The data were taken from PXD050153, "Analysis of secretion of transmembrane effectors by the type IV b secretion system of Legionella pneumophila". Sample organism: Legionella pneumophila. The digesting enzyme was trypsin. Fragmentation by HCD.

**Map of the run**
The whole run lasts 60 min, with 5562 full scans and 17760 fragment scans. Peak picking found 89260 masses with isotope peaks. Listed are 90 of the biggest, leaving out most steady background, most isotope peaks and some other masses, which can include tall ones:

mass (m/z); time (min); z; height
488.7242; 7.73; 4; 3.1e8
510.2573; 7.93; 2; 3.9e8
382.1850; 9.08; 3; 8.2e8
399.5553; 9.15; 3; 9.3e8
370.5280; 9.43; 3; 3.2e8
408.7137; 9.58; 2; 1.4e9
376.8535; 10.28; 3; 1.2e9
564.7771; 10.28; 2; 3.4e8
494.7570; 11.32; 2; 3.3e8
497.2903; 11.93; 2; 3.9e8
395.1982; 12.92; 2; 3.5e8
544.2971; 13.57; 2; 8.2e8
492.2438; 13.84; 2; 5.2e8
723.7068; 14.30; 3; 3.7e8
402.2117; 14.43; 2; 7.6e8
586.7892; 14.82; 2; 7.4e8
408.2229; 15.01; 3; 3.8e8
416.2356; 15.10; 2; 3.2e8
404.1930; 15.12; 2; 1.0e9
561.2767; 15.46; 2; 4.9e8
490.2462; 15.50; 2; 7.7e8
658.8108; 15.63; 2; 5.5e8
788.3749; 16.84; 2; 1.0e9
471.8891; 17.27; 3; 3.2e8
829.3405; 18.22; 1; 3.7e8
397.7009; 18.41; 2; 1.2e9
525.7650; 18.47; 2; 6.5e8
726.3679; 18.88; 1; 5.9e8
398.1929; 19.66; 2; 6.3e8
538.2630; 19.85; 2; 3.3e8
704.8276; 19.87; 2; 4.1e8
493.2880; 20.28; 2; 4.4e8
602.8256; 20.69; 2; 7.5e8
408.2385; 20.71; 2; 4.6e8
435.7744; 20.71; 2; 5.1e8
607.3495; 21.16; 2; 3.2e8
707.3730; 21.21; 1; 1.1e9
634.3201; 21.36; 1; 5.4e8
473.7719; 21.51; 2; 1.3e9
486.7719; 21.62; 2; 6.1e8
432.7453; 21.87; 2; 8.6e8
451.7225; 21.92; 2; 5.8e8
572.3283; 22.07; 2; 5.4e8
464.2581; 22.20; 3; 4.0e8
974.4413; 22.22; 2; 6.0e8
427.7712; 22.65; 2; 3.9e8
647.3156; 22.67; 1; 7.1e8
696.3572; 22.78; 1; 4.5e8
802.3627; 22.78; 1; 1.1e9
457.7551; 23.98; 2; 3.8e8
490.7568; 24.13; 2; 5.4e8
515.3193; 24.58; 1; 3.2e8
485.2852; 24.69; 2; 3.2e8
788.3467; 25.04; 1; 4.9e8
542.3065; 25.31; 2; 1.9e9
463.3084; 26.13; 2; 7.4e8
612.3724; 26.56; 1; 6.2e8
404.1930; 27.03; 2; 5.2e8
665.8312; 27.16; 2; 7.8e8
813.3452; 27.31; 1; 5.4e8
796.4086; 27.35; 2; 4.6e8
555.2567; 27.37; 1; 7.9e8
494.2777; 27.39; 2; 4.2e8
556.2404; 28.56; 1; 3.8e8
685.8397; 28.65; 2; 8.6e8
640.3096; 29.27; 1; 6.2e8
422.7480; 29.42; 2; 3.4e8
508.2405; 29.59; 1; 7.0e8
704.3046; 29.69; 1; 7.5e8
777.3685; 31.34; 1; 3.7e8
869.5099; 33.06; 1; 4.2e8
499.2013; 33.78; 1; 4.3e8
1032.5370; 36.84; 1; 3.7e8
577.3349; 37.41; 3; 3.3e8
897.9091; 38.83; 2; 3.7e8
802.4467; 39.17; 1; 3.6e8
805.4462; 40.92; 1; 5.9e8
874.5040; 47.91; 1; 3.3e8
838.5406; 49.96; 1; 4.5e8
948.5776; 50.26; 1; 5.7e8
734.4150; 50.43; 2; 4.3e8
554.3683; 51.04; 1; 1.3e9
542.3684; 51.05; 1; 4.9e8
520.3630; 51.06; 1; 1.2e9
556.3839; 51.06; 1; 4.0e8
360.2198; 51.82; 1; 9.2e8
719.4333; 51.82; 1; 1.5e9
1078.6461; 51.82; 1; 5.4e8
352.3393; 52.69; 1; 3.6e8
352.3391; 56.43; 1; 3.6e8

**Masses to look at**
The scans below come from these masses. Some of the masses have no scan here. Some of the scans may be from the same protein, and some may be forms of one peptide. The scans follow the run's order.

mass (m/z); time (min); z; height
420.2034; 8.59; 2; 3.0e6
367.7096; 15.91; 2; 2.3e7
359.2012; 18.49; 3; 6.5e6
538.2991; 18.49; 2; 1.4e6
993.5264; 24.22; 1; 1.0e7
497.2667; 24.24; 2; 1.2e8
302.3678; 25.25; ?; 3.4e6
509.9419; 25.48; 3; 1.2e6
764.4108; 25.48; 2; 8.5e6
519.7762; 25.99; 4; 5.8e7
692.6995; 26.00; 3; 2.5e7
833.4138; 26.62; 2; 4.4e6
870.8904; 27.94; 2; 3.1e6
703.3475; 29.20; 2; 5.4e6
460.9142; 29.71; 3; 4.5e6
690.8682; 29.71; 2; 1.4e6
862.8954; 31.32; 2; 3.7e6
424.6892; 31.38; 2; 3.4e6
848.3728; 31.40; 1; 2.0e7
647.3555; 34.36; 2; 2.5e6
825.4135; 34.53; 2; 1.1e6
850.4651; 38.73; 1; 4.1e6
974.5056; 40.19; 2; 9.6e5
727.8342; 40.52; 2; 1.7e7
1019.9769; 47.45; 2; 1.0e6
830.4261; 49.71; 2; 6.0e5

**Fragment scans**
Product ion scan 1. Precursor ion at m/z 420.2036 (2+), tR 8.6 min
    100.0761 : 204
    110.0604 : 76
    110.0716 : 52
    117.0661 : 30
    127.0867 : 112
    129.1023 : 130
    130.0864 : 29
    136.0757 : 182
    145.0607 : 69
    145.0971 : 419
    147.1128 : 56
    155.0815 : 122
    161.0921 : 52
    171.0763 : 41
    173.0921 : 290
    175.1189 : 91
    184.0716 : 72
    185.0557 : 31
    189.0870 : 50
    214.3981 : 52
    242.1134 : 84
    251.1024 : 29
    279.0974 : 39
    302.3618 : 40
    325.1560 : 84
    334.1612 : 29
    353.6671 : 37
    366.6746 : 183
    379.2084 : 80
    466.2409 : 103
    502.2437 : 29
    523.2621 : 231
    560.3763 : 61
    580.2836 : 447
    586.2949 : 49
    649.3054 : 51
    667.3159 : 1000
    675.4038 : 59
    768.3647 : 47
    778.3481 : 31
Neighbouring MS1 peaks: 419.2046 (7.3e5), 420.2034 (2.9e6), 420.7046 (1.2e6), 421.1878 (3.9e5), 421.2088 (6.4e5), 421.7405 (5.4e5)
Putative peptide: ATSGGSGFR (0.99)
From: Small ribosomal subunit protein uS11 (rpsK, Q5ZYM0)
Assigned peaks:
y1: 175.12
y3: 379.21
y4: 466.24
y5: 523.26
y6: 580.28
y7: 667.32
y7++: 334.16
y8: 768.36
b2: 173.09
y7-H2O: 649.31
y7-H2O++: 325.16
b2-H2O: 155.08
b3-H2O: 242.11
a2: 145.10
internal-SG-CO: 117.07
internal-SG: 145.06
internal-TS-CO: 161.09
internal-TS-H2O: 171.08
internal-TS: 189.09

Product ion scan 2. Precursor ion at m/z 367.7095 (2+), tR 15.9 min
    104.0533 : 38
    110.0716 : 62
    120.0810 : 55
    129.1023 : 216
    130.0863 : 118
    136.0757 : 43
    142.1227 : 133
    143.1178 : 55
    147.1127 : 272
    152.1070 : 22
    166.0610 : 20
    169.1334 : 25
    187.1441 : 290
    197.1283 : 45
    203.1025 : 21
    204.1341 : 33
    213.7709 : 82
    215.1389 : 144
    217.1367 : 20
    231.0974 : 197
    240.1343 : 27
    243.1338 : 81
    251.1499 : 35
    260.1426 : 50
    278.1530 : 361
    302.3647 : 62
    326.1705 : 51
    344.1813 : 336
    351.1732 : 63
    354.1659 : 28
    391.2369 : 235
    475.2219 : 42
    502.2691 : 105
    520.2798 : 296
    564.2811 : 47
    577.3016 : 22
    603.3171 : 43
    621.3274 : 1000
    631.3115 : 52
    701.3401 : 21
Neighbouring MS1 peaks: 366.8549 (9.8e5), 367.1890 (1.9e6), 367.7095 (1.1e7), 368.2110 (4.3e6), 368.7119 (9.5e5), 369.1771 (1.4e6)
Putative peptide: no peptide assigned

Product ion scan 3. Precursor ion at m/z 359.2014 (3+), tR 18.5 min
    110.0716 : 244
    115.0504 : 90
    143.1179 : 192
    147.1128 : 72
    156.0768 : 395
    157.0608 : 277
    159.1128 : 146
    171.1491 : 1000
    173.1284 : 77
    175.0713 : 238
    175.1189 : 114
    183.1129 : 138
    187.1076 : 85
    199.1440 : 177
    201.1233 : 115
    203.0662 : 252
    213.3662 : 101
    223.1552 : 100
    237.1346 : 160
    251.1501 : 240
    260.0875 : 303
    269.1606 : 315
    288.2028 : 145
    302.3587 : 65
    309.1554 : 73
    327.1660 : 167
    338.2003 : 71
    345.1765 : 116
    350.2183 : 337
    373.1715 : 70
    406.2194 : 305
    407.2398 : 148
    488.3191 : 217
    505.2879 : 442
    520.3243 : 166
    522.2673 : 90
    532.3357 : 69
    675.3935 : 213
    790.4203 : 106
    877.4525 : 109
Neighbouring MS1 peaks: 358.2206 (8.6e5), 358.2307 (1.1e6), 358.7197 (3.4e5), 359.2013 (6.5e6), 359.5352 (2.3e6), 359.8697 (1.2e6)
Putative peptide: VVSDGIVHIH (0.99)
From: Small ribosomal subunit protein uS11 (rpsK, Q5ZYM0)
Assigned peaks:
y1: 156.08
y2: 269.16
y3: 406.22
y4: 505.29
y6: 675.39
y6++: 338.20
y7: 790.42
y8: 877.45
b2: 199.14
y2-H2O: 251.15
a2: 171.15
internal-VS-CO: 159.11
internal-SD-CO: 175.07
internal-VS: 187.11
internal-SD: 203.07
internal-VH: 237.13
internal-SDG: 260.09
internal-IVH: 350.22
internal-SDGI: 373.17
internal-GIVH: 407.24
H immonium: 110.07

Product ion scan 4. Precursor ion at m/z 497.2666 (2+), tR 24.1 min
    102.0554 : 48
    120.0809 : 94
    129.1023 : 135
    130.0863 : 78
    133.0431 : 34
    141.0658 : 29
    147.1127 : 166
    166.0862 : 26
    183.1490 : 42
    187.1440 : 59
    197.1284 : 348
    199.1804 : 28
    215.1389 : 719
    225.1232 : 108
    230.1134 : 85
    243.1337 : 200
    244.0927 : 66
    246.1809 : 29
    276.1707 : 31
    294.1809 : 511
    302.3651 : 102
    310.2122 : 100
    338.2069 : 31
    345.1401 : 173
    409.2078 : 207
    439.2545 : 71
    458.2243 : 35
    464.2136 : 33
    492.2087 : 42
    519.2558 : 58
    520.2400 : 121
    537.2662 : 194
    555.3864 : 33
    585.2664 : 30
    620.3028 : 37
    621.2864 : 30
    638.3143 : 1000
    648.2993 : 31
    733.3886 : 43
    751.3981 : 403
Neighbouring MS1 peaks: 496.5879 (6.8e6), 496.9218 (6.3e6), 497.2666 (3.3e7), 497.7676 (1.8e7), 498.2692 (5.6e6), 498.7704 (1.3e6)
Putative peptide: ELITQDFK (0.99)
From: Small ribosomal subunit protein uS11 (rpsK, Q5ZYM0)
Assigned peaks:
y1: 147.11
y2: 294.18
y3: 409.21
y4: 537.27
y5: 638.31
y6: 751.40
b2: 243.13
y1-H2O: 129.10
y1-NH3: 130.09
y2-H2O: 276.17
y4-H2O: 519.26
y4-NH3: 520.24
y5-H2O: 620.30
y5-NH3: 621.29
y6-H2O: 733.39
b2-H2O: 225.12
b3-H2O: 338.21
b4-H2O: 439.25
a1: 102.06
a2: 215.14
internal-TQ: 230.11
internal-QD: 244.09
internal-TQD: 345.14
internal-ITQD: 458.22
internal-TQDF: 492.21
F immonium: 120.08

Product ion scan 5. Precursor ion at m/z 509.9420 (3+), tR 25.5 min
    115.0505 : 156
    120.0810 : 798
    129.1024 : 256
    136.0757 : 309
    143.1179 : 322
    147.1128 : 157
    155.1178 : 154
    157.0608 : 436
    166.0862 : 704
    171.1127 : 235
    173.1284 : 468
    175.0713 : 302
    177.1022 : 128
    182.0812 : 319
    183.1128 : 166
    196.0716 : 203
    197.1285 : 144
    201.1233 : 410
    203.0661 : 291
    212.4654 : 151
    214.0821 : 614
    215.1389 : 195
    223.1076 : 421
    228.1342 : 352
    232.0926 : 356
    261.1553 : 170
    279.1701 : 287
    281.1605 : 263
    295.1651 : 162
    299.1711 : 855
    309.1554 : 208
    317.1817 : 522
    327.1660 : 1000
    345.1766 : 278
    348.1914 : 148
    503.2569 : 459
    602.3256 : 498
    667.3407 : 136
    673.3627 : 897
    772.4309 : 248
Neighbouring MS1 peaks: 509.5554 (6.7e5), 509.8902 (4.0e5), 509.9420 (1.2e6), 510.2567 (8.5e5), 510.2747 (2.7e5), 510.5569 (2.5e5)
Putative peptide: LNVADATAVAVNQGGK (0.90)
From: Ribonucleoside-diphosphate reductase (JBJ86_08090, A0A129JNG0)
Assigned peaks:
y1: 147.11
y3: 261.16
y5: 503.26
y6: 602.33
y7: 673.36
y8: 772.43
b2: 228.13
y1-H2O: 129.10
b7-H2O: 667.34

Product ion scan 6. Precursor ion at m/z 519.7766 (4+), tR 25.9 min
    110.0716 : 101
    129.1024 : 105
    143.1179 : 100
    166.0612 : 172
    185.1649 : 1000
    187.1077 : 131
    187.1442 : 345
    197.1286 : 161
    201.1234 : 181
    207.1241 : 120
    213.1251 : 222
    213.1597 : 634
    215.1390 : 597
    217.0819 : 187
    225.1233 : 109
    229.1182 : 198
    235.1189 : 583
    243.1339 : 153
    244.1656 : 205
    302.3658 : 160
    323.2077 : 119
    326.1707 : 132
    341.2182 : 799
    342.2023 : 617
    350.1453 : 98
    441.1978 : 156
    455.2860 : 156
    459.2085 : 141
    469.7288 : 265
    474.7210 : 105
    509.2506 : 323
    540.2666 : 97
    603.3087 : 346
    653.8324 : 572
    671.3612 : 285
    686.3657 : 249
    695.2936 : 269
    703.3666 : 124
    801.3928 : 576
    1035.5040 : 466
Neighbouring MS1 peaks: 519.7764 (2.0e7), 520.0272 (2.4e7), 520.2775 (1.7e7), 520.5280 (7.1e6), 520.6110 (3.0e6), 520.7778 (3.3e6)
Putative peptide: IVEITDVTGIPHN[+0.9840]GC[+57.0215]KPPK (0.99)
From: Small ribosomal subunit protein uS11 (rpsK, Q5ZYM0)
Assigned peaks:
y2: 244.17
y3: 341.22
y6: 686.37
y7: 801.39
y8++: 469.73
y9: 1035.50
y11++: 603.31
y12++: 653.83
y13++: 703.37
b2: 213.16
b3: 342.20
b4: 455.29
b6: 671.36
y1-H2O: 129.10
y3-H2O: 323.21
a2: 185.16
internal-IT-CO: 187.14
internal-IT-H2O: 197.13
internal-VT: 201.12
internal-PH-CO: 207.12
internal-IT: 215.14
internal-TD: 217.08
internal-EI-H2O: 225.12
internal-VE: 229.12
internal-PH: 235.12
internal-EI: 243.13
internal-PHN[+0.9840]: 350.15
internal-EITD: 459.21
internal-PHN[+0.9840]GC[+57.0215]K: 695.29
H immonium: 110.07

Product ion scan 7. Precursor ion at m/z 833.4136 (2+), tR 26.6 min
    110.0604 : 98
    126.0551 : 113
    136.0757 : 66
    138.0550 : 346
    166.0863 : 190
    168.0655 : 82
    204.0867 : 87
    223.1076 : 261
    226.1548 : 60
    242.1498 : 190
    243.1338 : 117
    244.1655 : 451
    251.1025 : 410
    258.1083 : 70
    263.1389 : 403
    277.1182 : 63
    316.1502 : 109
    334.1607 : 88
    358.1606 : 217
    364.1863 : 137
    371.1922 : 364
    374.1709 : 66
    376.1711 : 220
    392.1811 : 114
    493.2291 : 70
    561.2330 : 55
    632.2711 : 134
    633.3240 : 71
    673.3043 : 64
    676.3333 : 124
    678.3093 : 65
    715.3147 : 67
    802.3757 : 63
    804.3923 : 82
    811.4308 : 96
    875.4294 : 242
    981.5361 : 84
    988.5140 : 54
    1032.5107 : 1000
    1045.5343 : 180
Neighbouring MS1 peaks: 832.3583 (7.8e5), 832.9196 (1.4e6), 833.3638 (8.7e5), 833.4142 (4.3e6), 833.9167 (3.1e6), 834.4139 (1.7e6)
Putative peptide: SYIEQGIAQGM[+15.9949]LDPK (0.99)
From: Ribonucleoside-diphosphate reductase (JBJ86_08090, A0A129JNG0)
Assigned peaks:
y2: 244.17
y6: 676.33
y7: 804.39
y8: 875.43
y9: 988.51
y10: 1045.53
b2: 251.10
b3: 364.19
b4: 493.23
b6: 678.31
y2-H2O: 226.15
y8-CH4SO: 811.43
y10-CH4SO: 981.54
a2: 223.11
internal-GIA: 242.15
internal-IEQ: 371.19
Y immonium: 136.08

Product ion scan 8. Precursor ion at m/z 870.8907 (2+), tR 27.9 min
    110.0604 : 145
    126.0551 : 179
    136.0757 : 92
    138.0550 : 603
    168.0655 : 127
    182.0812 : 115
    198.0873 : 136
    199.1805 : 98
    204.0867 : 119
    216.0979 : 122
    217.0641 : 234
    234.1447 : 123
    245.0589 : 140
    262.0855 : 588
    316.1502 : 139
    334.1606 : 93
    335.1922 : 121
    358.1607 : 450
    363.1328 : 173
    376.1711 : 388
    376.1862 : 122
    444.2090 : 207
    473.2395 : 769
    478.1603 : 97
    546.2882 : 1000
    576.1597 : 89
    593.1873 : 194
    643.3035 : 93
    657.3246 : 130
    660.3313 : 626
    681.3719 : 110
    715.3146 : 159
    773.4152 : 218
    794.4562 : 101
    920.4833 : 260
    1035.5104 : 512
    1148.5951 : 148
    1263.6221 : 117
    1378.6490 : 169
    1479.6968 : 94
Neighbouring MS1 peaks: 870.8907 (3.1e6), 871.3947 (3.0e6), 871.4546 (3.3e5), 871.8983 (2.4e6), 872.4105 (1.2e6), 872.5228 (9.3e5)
Putative peptide: M[+15.9949]NTDDIDFINPNTSK (0.99)
From: Transmembrane protein (JBJ86_12135, A0AAN5PI78)
Assigned peaks:
y2: 234.14
y3: 335.19
y5: 546.29
y6: 660.33
y7: 773.42
y8: 920.48
y9: 1035.51
y10: 1148.60
y11: 1263.62
y12: 1378.65
y13: 1479.70
b2: 262.09
b3: 363.13
b4: 478.16
b5: 593.19
y6-NH3: 643.30
b2-CH4SO: 198.09
b2-NH3: 245.06
b5-NH3: 576.16
internal-NT: 216.10
internal-IDF: 376.19

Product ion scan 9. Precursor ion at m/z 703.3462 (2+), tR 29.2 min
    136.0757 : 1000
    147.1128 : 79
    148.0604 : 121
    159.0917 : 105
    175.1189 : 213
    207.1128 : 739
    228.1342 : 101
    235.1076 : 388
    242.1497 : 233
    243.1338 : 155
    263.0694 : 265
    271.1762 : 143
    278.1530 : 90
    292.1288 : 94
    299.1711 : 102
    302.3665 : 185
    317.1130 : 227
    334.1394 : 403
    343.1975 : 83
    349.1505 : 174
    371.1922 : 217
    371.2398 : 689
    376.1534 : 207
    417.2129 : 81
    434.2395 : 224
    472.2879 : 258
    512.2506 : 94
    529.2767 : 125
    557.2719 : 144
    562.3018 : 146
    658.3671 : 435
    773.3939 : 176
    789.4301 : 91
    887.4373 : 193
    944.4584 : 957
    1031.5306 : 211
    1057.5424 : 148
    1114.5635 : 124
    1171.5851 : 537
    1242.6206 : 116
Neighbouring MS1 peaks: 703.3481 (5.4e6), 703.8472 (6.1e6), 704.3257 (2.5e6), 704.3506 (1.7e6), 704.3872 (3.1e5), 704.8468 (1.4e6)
Putative peptide: YAGGLGNDWTPVR (0.99)
From: Ribonucleoside-diphosphate reductase (JBJ86_08090, A0A129JNG0)
Assigned peaks:
y1: 175.12
y3: 371.24
y4: 472.29
y5: 658.37
y6: 773.39
y7: 887.44
y8: 944.46
y9: 1057.54
y9++: 529.28
y10: 1114.56
y11: 1171.59
y12: 1242.62
b2: 235.11
b3: 292.13
b4: 349.15
a2: 207.11
internal-GGL: 228.13
internal-AGGL: 299.17
Y immonium: 136.08
W immonium: 159.09

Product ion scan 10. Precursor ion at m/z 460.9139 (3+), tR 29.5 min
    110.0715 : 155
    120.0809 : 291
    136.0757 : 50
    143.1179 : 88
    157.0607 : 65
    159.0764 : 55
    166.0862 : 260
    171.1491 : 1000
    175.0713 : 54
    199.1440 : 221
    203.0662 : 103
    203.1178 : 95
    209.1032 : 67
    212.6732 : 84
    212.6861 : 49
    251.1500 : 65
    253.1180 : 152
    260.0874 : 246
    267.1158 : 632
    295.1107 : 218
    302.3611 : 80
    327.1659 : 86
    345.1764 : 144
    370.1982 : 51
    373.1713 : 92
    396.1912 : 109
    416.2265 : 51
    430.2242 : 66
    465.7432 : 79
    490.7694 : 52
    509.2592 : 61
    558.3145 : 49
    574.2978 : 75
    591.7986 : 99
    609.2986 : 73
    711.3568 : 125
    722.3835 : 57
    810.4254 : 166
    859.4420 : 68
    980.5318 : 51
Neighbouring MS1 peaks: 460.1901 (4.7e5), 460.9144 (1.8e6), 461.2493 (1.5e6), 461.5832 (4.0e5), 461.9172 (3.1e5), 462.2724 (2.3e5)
Against scan 3, the neutral mass is about 305.14 Da heavier. Shared peaks include scan 3's b2. Shifted by that mass, divided by the ion's charge: that scan's y2 to 574.30 (y5 here), y3 to 711.36 (y6 here), y4 to 810.43 (y7 here), y6 to 980.53 (y9 here), y6++ to 490.77 (y9++ here).
Putative peptide: VVSDGIVHIHASF (0.99)
From: Small ribosomal subunit protein uS11 (rpsK, Q5ZYM0)
Assigned peaks:
y1: 166.09
y2: 253.12
y5: 574.30
y6: 711.36
y7: 810.43
y9: 980.53
y9++: 490.77
y11++: 591.80
b2: 199.14
a2: 171.15
internal-AS: 159.08
internal-SD-CO: 175.07
internal-SD: 203.07
internal-HA: 209.10
internal-HI: 251.15
internal-SDG: 260.09
internal-SDGI: 373.17
H immonium: 110.07
F immonium: 120.08

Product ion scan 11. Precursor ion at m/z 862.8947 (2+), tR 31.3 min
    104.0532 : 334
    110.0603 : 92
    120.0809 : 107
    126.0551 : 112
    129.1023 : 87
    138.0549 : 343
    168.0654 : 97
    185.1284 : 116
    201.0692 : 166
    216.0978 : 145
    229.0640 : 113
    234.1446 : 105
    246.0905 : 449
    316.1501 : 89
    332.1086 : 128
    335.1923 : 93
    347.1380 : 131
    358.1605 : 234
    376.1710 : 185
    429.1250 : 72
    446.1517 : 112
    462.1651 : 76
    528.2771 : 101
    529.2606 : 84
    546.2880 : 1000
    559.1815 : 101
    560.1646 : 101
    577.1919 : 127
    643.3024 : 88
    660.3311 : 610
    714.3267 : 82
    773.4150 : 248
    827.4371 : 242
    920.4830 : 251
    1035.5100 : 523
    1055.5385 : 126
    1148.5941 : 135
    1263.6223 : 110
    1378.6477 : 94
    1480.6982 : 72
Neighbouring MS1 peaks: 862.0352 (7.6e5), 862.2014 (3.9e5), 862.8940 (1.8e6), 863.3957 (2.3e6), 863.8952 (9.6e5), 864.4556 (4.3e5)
Compared with scan 8, this peptide measures about 15.99 Da lighter. Recurring here: that scan's y5, y6, y7, y8, y9, y10, y11 and y12. Moved by the same mass: scan 8's b2 to 246.09, b3 to 347.14, b4 to 462.17, b5 to 577.19.
Putative peptide: MNTDDIDFINPNTSK (0.99)
From: Transmembrane protein (JBJ86_12135, A0AAN5PI78)
Assigned peaks:
y2: 234.14
y3: 335.19
y5: 546.29
y6: 660.33
y7: 773.42
y8: 920.48
y9: 1035.51
y10: 1148.59
y11: 1263.62
y12: 1378.65
b2: 246.09
b3: 347.14
b4: 462.17
b5: 577.19
y1-H2O: 129.10
y5-H2O: 528.28
y5-NH3: 529.26
y6-NH3: 643.30
b2-NH3: 229.06
b5-H2O: 559.18
b5-NH3: 560.16
internal-NT: 216.10
internal-TDD: 332.11
internal-NTDD: 446.15
M immonium: 104.05
F immonium: 120.08

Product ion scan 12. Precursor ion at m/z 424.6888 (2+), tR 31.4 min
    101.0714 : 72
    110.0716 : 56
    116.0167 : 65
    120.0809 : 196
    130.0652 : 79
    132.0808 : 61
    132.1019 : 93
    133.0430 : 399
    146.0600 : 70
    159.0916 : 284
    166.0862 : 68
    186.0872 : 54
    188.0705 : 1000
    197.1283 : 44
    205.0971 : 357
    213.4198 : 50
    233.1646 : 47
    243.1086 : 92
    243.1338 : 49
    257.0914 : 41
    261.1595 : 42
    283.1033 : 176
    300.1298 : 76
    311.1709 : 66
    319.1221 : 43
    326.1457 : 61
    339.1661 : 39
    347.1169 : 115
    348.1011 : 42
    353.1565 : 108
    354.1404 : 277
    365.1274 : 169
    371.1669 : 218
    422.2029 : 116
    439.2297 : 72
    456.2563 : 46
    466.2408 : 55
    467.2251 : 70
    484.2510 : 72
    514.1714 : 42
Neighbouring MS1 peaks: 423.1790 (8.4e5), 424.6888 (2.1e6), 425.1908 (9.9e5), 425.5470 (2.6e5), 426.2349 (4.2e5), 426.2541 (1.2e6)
Putative peptide: QGNALC[+57.0215]W (0.99)
From: Small ribosomal subunit protein uS11 (rpsK, Q5ZYM0)
Assigned peaks:
y1: 205.10
y2: 365.13
b2: 186.09
b3: 300.13
b4: 371.17
b5: 484.25
y2-H2O: 347.12
b3-NH3: 283.10
b4-H2O: 353.16
b4-NH3: 354.14
b5-H2O: 466.24
b5-NH3: 467.23
a1: 101.07
a5: 456.26
internal-GNA: 243.11
C(cam) immonium: 133.04
W immonium: 159.09

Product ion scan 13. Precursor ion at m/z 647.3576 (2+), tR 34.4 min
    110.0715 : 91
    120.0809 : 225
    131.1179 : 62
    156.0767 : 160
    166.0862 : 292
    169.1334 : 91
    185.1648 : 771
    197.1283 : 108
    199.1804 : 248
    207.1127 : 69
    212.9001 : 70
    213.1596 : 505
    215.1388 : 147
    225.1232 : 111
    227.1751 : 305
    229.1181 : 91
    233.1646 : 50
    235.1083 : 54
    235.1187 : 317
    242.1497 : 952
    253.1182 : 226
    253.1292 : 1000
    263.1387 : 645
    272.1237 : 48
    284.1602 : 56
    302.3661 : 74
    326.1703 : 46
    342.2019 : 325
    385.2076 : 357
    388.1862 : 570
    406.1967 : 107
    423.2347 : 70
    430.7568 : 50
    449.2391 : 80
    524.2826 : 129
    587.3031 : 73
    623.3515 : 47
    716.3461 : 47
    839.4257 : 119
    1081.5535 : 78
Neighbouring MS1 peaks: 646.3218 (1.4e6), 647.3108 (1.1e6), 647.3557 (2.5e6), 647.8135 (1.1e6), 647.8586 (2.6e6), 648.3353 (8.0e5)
Compared with scan 6, the neutral mass is about 782.38 Da lighter. Shared peaks include that scan's b2 and b3. Shifted by that mass: scan 6's y9 to 253.13 (y2 here).
Putative peptide: IVEITDVTGIPH (0.99)
From: Small ribosomal subunit protein uS11 (rpsK, Q5ZYM0)
Assigned peaks:
y1: 156.08
y2: 253.13
y4: 423.23
y5: 524.28
y6: 623.35
y8: 839.43
y10: 1081.55
b2: 213.16
b3: 342.20
y2-H2O: 235.12
a2: 185.16
H immonium: 110.07

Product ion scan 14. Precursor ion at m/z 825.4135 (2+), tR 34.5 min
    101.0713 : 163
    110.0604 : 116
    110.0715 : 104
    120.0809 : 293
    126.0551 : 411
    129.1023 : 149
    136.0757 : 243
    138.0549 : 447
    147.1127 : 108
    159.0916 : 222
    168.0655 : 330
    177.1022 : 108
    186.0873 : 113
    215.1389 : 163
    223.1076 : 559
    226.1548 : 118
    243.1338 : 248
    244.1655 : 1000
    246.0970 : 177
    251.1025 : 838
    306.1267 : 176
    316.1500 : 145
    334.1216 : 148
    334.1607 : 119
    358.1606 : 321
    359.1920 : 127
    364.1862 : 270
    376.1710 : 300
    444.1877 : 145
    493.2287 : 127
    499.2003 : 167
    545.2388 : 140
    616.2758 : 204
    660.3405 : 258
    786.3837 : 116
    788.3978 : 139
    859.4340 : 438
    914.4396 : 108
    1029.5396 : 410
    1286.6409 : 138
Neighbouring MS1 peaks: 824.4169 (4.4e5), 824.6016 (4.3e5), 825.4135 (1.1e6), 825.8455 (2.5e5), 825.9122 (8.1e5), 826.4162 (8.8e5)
Against scan 7, this peptide measures about 16.00 Da lighter. Shared peaks include that scan's b2, b3, b4 and y2. Moved by the same mass: scan 7's y6 to 660.34, y7 to 788.40, y8 to 859.43, y10 to 1029.54.
Putative peptide: SYIEQGIAQGMLDPK (0.99)
From: Ribonucleoside-diphosphate reductase (JBJ86_08090, A0A129JNG0)
Assigned peaks:
y1: 147.11
y2: 244.17
y3: 359.19
y6: 660.34
y7: 788.40
y8: 859.43
y10: 1029.54
y12: 1286.64
b2: 251.10
b3: 364.19
b4: 493.23
y1-H2O: 129.10
y2-H2O: 226.15
a2: 223.11
internal-QG: 186.09
internal-IE-CO: 215.14
internal-IE: 243.13
Q immonium: 101.07
Y immonium: 136.08

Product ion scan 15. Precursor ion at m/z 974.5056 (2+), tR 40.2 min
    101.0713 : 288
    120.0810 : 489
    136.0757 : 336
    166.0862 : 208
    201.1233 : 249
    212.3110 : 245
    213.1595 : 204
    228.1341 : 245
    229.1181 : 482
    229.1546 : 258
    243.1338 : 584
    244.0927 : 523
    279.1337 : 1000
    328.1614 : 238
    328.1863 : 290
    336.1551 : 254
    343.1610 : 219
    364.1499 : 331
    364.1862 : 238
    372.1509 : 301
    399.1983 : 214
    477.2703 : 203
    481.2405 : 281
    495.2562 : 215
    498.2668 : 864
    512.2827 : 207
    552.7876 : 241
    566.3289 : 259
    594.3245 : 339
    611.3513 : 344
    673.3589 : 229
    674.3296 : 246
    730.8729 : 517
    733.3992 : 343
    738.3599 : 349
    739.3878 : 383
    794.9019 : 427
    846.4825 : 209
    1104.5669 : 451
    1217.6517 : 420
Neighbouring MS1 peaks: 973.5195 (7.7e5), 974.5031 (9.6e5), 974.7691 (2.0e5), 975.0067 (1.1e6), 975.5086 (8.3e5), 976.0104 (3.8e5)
Putative peptide: LPSGGAIHIEEIQDQVEL (0.90)
From: Ribonucleoside-diphosphate reductase (JBJ86_08090, A0A129JNG0)
Assigned peaks:
b8: 733.40
b9: 846.48
b11: 1104.57
b11++: 552.79
b12: 1217.65
b13++: 673.36
b14++: 730.87
b15++: 794.90
y2-H2O: 243.13
internal-DQV: 343.16
internal-QDQ: 372.15
Q immonium: 101.07

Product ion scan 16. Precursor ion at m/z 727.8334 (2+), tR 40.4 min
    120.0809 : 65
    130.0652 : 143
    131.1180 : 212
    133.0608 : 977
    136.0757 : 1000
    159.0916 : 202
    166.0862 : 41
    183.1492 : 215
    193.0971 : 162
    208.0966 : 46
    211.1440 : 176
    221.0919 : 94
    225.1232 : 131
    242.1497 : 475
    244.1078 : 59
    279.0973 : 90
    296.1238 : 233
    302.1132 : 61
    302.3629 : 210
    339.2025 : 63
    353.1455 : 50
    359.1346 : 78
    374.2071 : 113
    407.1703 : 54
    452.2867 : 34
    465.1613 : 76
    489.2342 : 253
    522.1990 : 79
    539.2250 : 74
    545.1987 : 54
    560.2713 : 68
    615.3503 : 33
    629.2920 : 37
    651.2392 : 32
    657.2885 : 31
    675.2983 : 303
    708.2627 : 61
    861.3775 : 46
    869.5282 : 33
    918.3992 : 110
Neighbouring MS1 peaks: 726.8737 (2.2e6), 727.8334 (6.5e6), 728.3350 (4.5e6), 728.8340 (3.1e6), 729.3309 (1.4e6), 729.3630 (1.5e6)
Putative peptide: unidentified

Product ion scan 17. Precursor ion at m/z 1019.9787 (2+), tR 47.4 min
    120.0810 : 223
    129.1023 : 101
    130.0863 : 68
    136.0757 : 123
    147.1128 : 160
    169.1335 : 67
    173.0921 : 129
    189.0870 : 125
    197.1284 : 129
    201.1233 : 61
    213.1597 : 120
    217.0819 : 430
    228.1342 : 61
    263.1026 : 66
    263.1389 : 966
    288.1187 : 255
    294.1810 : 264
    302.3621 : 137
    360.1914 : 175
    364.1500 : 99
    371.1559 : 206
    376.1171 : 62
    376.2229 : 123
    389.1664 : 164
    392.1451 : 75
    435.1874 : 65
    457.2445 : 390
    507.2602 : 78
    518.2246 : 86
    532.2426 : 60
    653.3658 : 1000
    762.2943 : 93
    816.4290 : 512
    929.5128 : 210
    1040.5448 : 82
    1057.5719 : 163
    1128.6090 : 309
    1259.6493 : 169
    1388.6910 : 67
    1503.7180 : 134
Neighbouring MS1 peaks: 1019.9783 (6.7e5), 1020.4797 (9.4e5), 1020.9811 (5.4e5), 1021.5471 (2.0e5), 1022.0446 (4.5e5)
Putative peptide: SEATFDEMAQIYPVYFK (0.99)
From: Ribonucleoside-diphosphate reductase (JBJ86_08090, A0A129JNG0)
Assigned peaks:
y1: 147.11
y2: 294.18
y3: 457.24
y5: 653.37
y6: 816.43
y7: 929.51
y8: 1057.57
y9: 1128.61
y10: 1259.65
y11: 1388.69
y12: 1503.72
b2: 217.08
b3: 288.12
b4: 389.17
y1-H2O: 129.10
y1-NH3: 130.09
y8-NH3: 1040.54
b4-H2O: 371.16
b5-H2O: 518.22
b7-H2O: 762.29
a2: 189.09
internal-PV-CO: 169.13
internal-AT: 173.09
internal-PV: 197.13
internal-FD: 263.10
internal-VY: 263.14
internal-YPV: 360.19
internal-TFD: 364.15
internal-DEM: 376.12
internal-FDE: 392.15
internal-ATFD: 435.19
internal-PVYF: 507.26
F immonium: 120.08
Y immonium: 136.08

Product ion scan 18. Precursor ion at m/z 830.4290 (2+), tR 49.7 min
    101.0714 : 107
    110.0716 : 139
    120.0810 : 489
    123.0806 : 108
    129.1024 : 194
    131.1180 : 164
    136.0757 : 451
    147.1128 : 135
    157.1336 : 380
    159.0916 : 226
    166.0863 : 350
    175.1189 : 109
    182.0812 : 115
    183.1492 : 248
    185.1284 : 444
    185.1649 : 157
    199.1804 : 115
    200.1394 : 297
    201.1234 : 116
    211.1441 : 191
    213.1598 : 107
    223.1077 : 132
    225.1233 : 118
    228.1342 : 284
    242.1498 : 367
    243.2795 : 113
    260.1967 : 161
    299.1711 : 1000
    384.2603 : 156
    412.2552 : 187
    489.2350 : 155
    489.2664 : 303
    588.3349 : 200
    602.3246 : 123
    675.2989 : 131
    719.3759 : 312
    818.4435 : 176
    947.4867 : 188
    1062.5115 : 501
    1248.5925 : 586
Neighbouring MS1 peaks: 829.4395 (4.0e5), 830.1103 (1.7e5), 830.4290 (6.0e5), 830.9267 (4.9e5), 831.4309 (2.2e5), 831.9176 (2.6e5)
Putative peptide: ALNLWDEVMVNDLK (0.90)
From: Ribonucleoside-diphosphate reductase (JBJ86_08090, A0A129JNG0)
Assigned peaks:
y1: 147.11
y2: 260.20
y4: 489.27
y5: 588.33
y6: 719.38
y7: 818.44
y8: 947.49
y9: 1062.51
y10: 1248.59
b2: 185.13
b3: 299.17
b4: 412.26
y1-H2O: 129.10
a2: 157.13
a4: 384.26
internal-LN-CO: 200.14
internal-LN: 228.13
W immonium: 159.09

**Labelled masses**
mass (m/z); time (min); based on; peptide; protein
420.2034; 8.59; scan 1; ATSGGSGFR; rpsK
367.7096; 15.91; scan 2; unknown; -
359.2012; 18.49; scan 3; VVSDGIVHIH; rpsK
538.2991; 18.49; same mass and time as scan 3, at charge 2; VVSDGIVHIH; rpsK
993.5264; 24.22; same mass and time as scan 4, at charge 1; ELITQDFK; rpsK
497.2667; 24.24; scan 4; ELITQDFK; rpsK
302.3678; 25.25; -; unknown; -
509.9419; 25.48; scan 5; LNVADATAVAVNQGGK; Ribonucleoside-diphosphate reductase (A0A129JNG0)
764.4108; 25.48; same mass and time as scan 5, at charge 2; LNVADATAVAVNQGGK; Ribonucleoside-diphosphate reductase (A0A129JNG0)
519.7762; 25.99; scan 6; IVEITDVTGIPHN[+0.9840]GC[+57.0215]KPPK; rpsK
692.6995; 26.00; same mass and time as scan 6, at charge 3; IVEITDVTGIPHN[+0.9840]GC[+57.0215]KPPK; rpsK
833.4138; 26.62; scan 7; SYIEQGIAQGM[+15.9949]LDPK; Ribonucleoside-diphosphate reductase (A0A129JNG0)
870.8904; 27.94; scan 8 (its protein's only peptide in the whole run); M[+15.9949]NTDDIDFINPNTSK; Transmembrane protein (A0AAN5PI78) (rests on one peptide)
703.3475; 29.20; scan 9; YAGGLGNDWTPVR; Ribonucleoside-diphosphate reductase (A0A129JNG0)
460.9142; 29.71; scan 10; VVSDGIVHIHASF; rpsK
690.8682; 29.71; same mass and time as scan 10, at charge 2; VVSDGIVHIHASF; rpsK
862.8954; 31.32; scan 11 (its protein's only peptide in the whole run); MNTDDIDFINPNTSK; Transmembrane protein (A0AAN5PI78) (rests on one peptide)
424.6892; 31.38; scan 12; QGNALC[+57.0215]W; rpsK
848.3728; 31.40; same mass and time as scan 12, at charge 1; QGNALC[+57.0215]W; rpsK
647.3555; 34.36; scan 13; IVEITDVTGIPH; rpsK
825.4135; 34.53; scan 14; SYIEQGIAQGMLDPK; Ribonucleoside-diphosphate reductase (A0A129JNG0)
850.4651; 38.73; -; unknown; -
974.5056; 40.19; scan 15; LPSGGAIHIEEIQDQVEL; Ribonucleoside-diphosphate reductase (A0A129JNG0)
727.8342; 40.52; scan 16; unknown; -
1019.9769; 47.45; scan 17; SEATFDEMAQIYPVYFK; Ribonucleoside-diphosphate reductase (A0A129JNG0)
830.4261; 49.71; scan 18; ALNLWDEVMVNDLK; Ribonucleoside-diphosphate reductase (A0A129JNG0)

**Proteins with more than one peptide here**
- Scans 1, 3, 4, 6, 10, 12 and 13: 7 peptides of Small ribosomal subunit protein uS11 (rpsK, Q5ZYM0). These scans cover residues 18-30, 41-56 and 102-128 of its 132 residues.
- Scans 5, 7, 9, 14, 15, 17 and 18: 6 peptides of Ribonucleoside-diphosphate reductase (JBJ86_08090, A0A129JNG0). These scans cover residues 85-102, 237-268, 392-404, 424-439 and 809-822 of its 942 residues.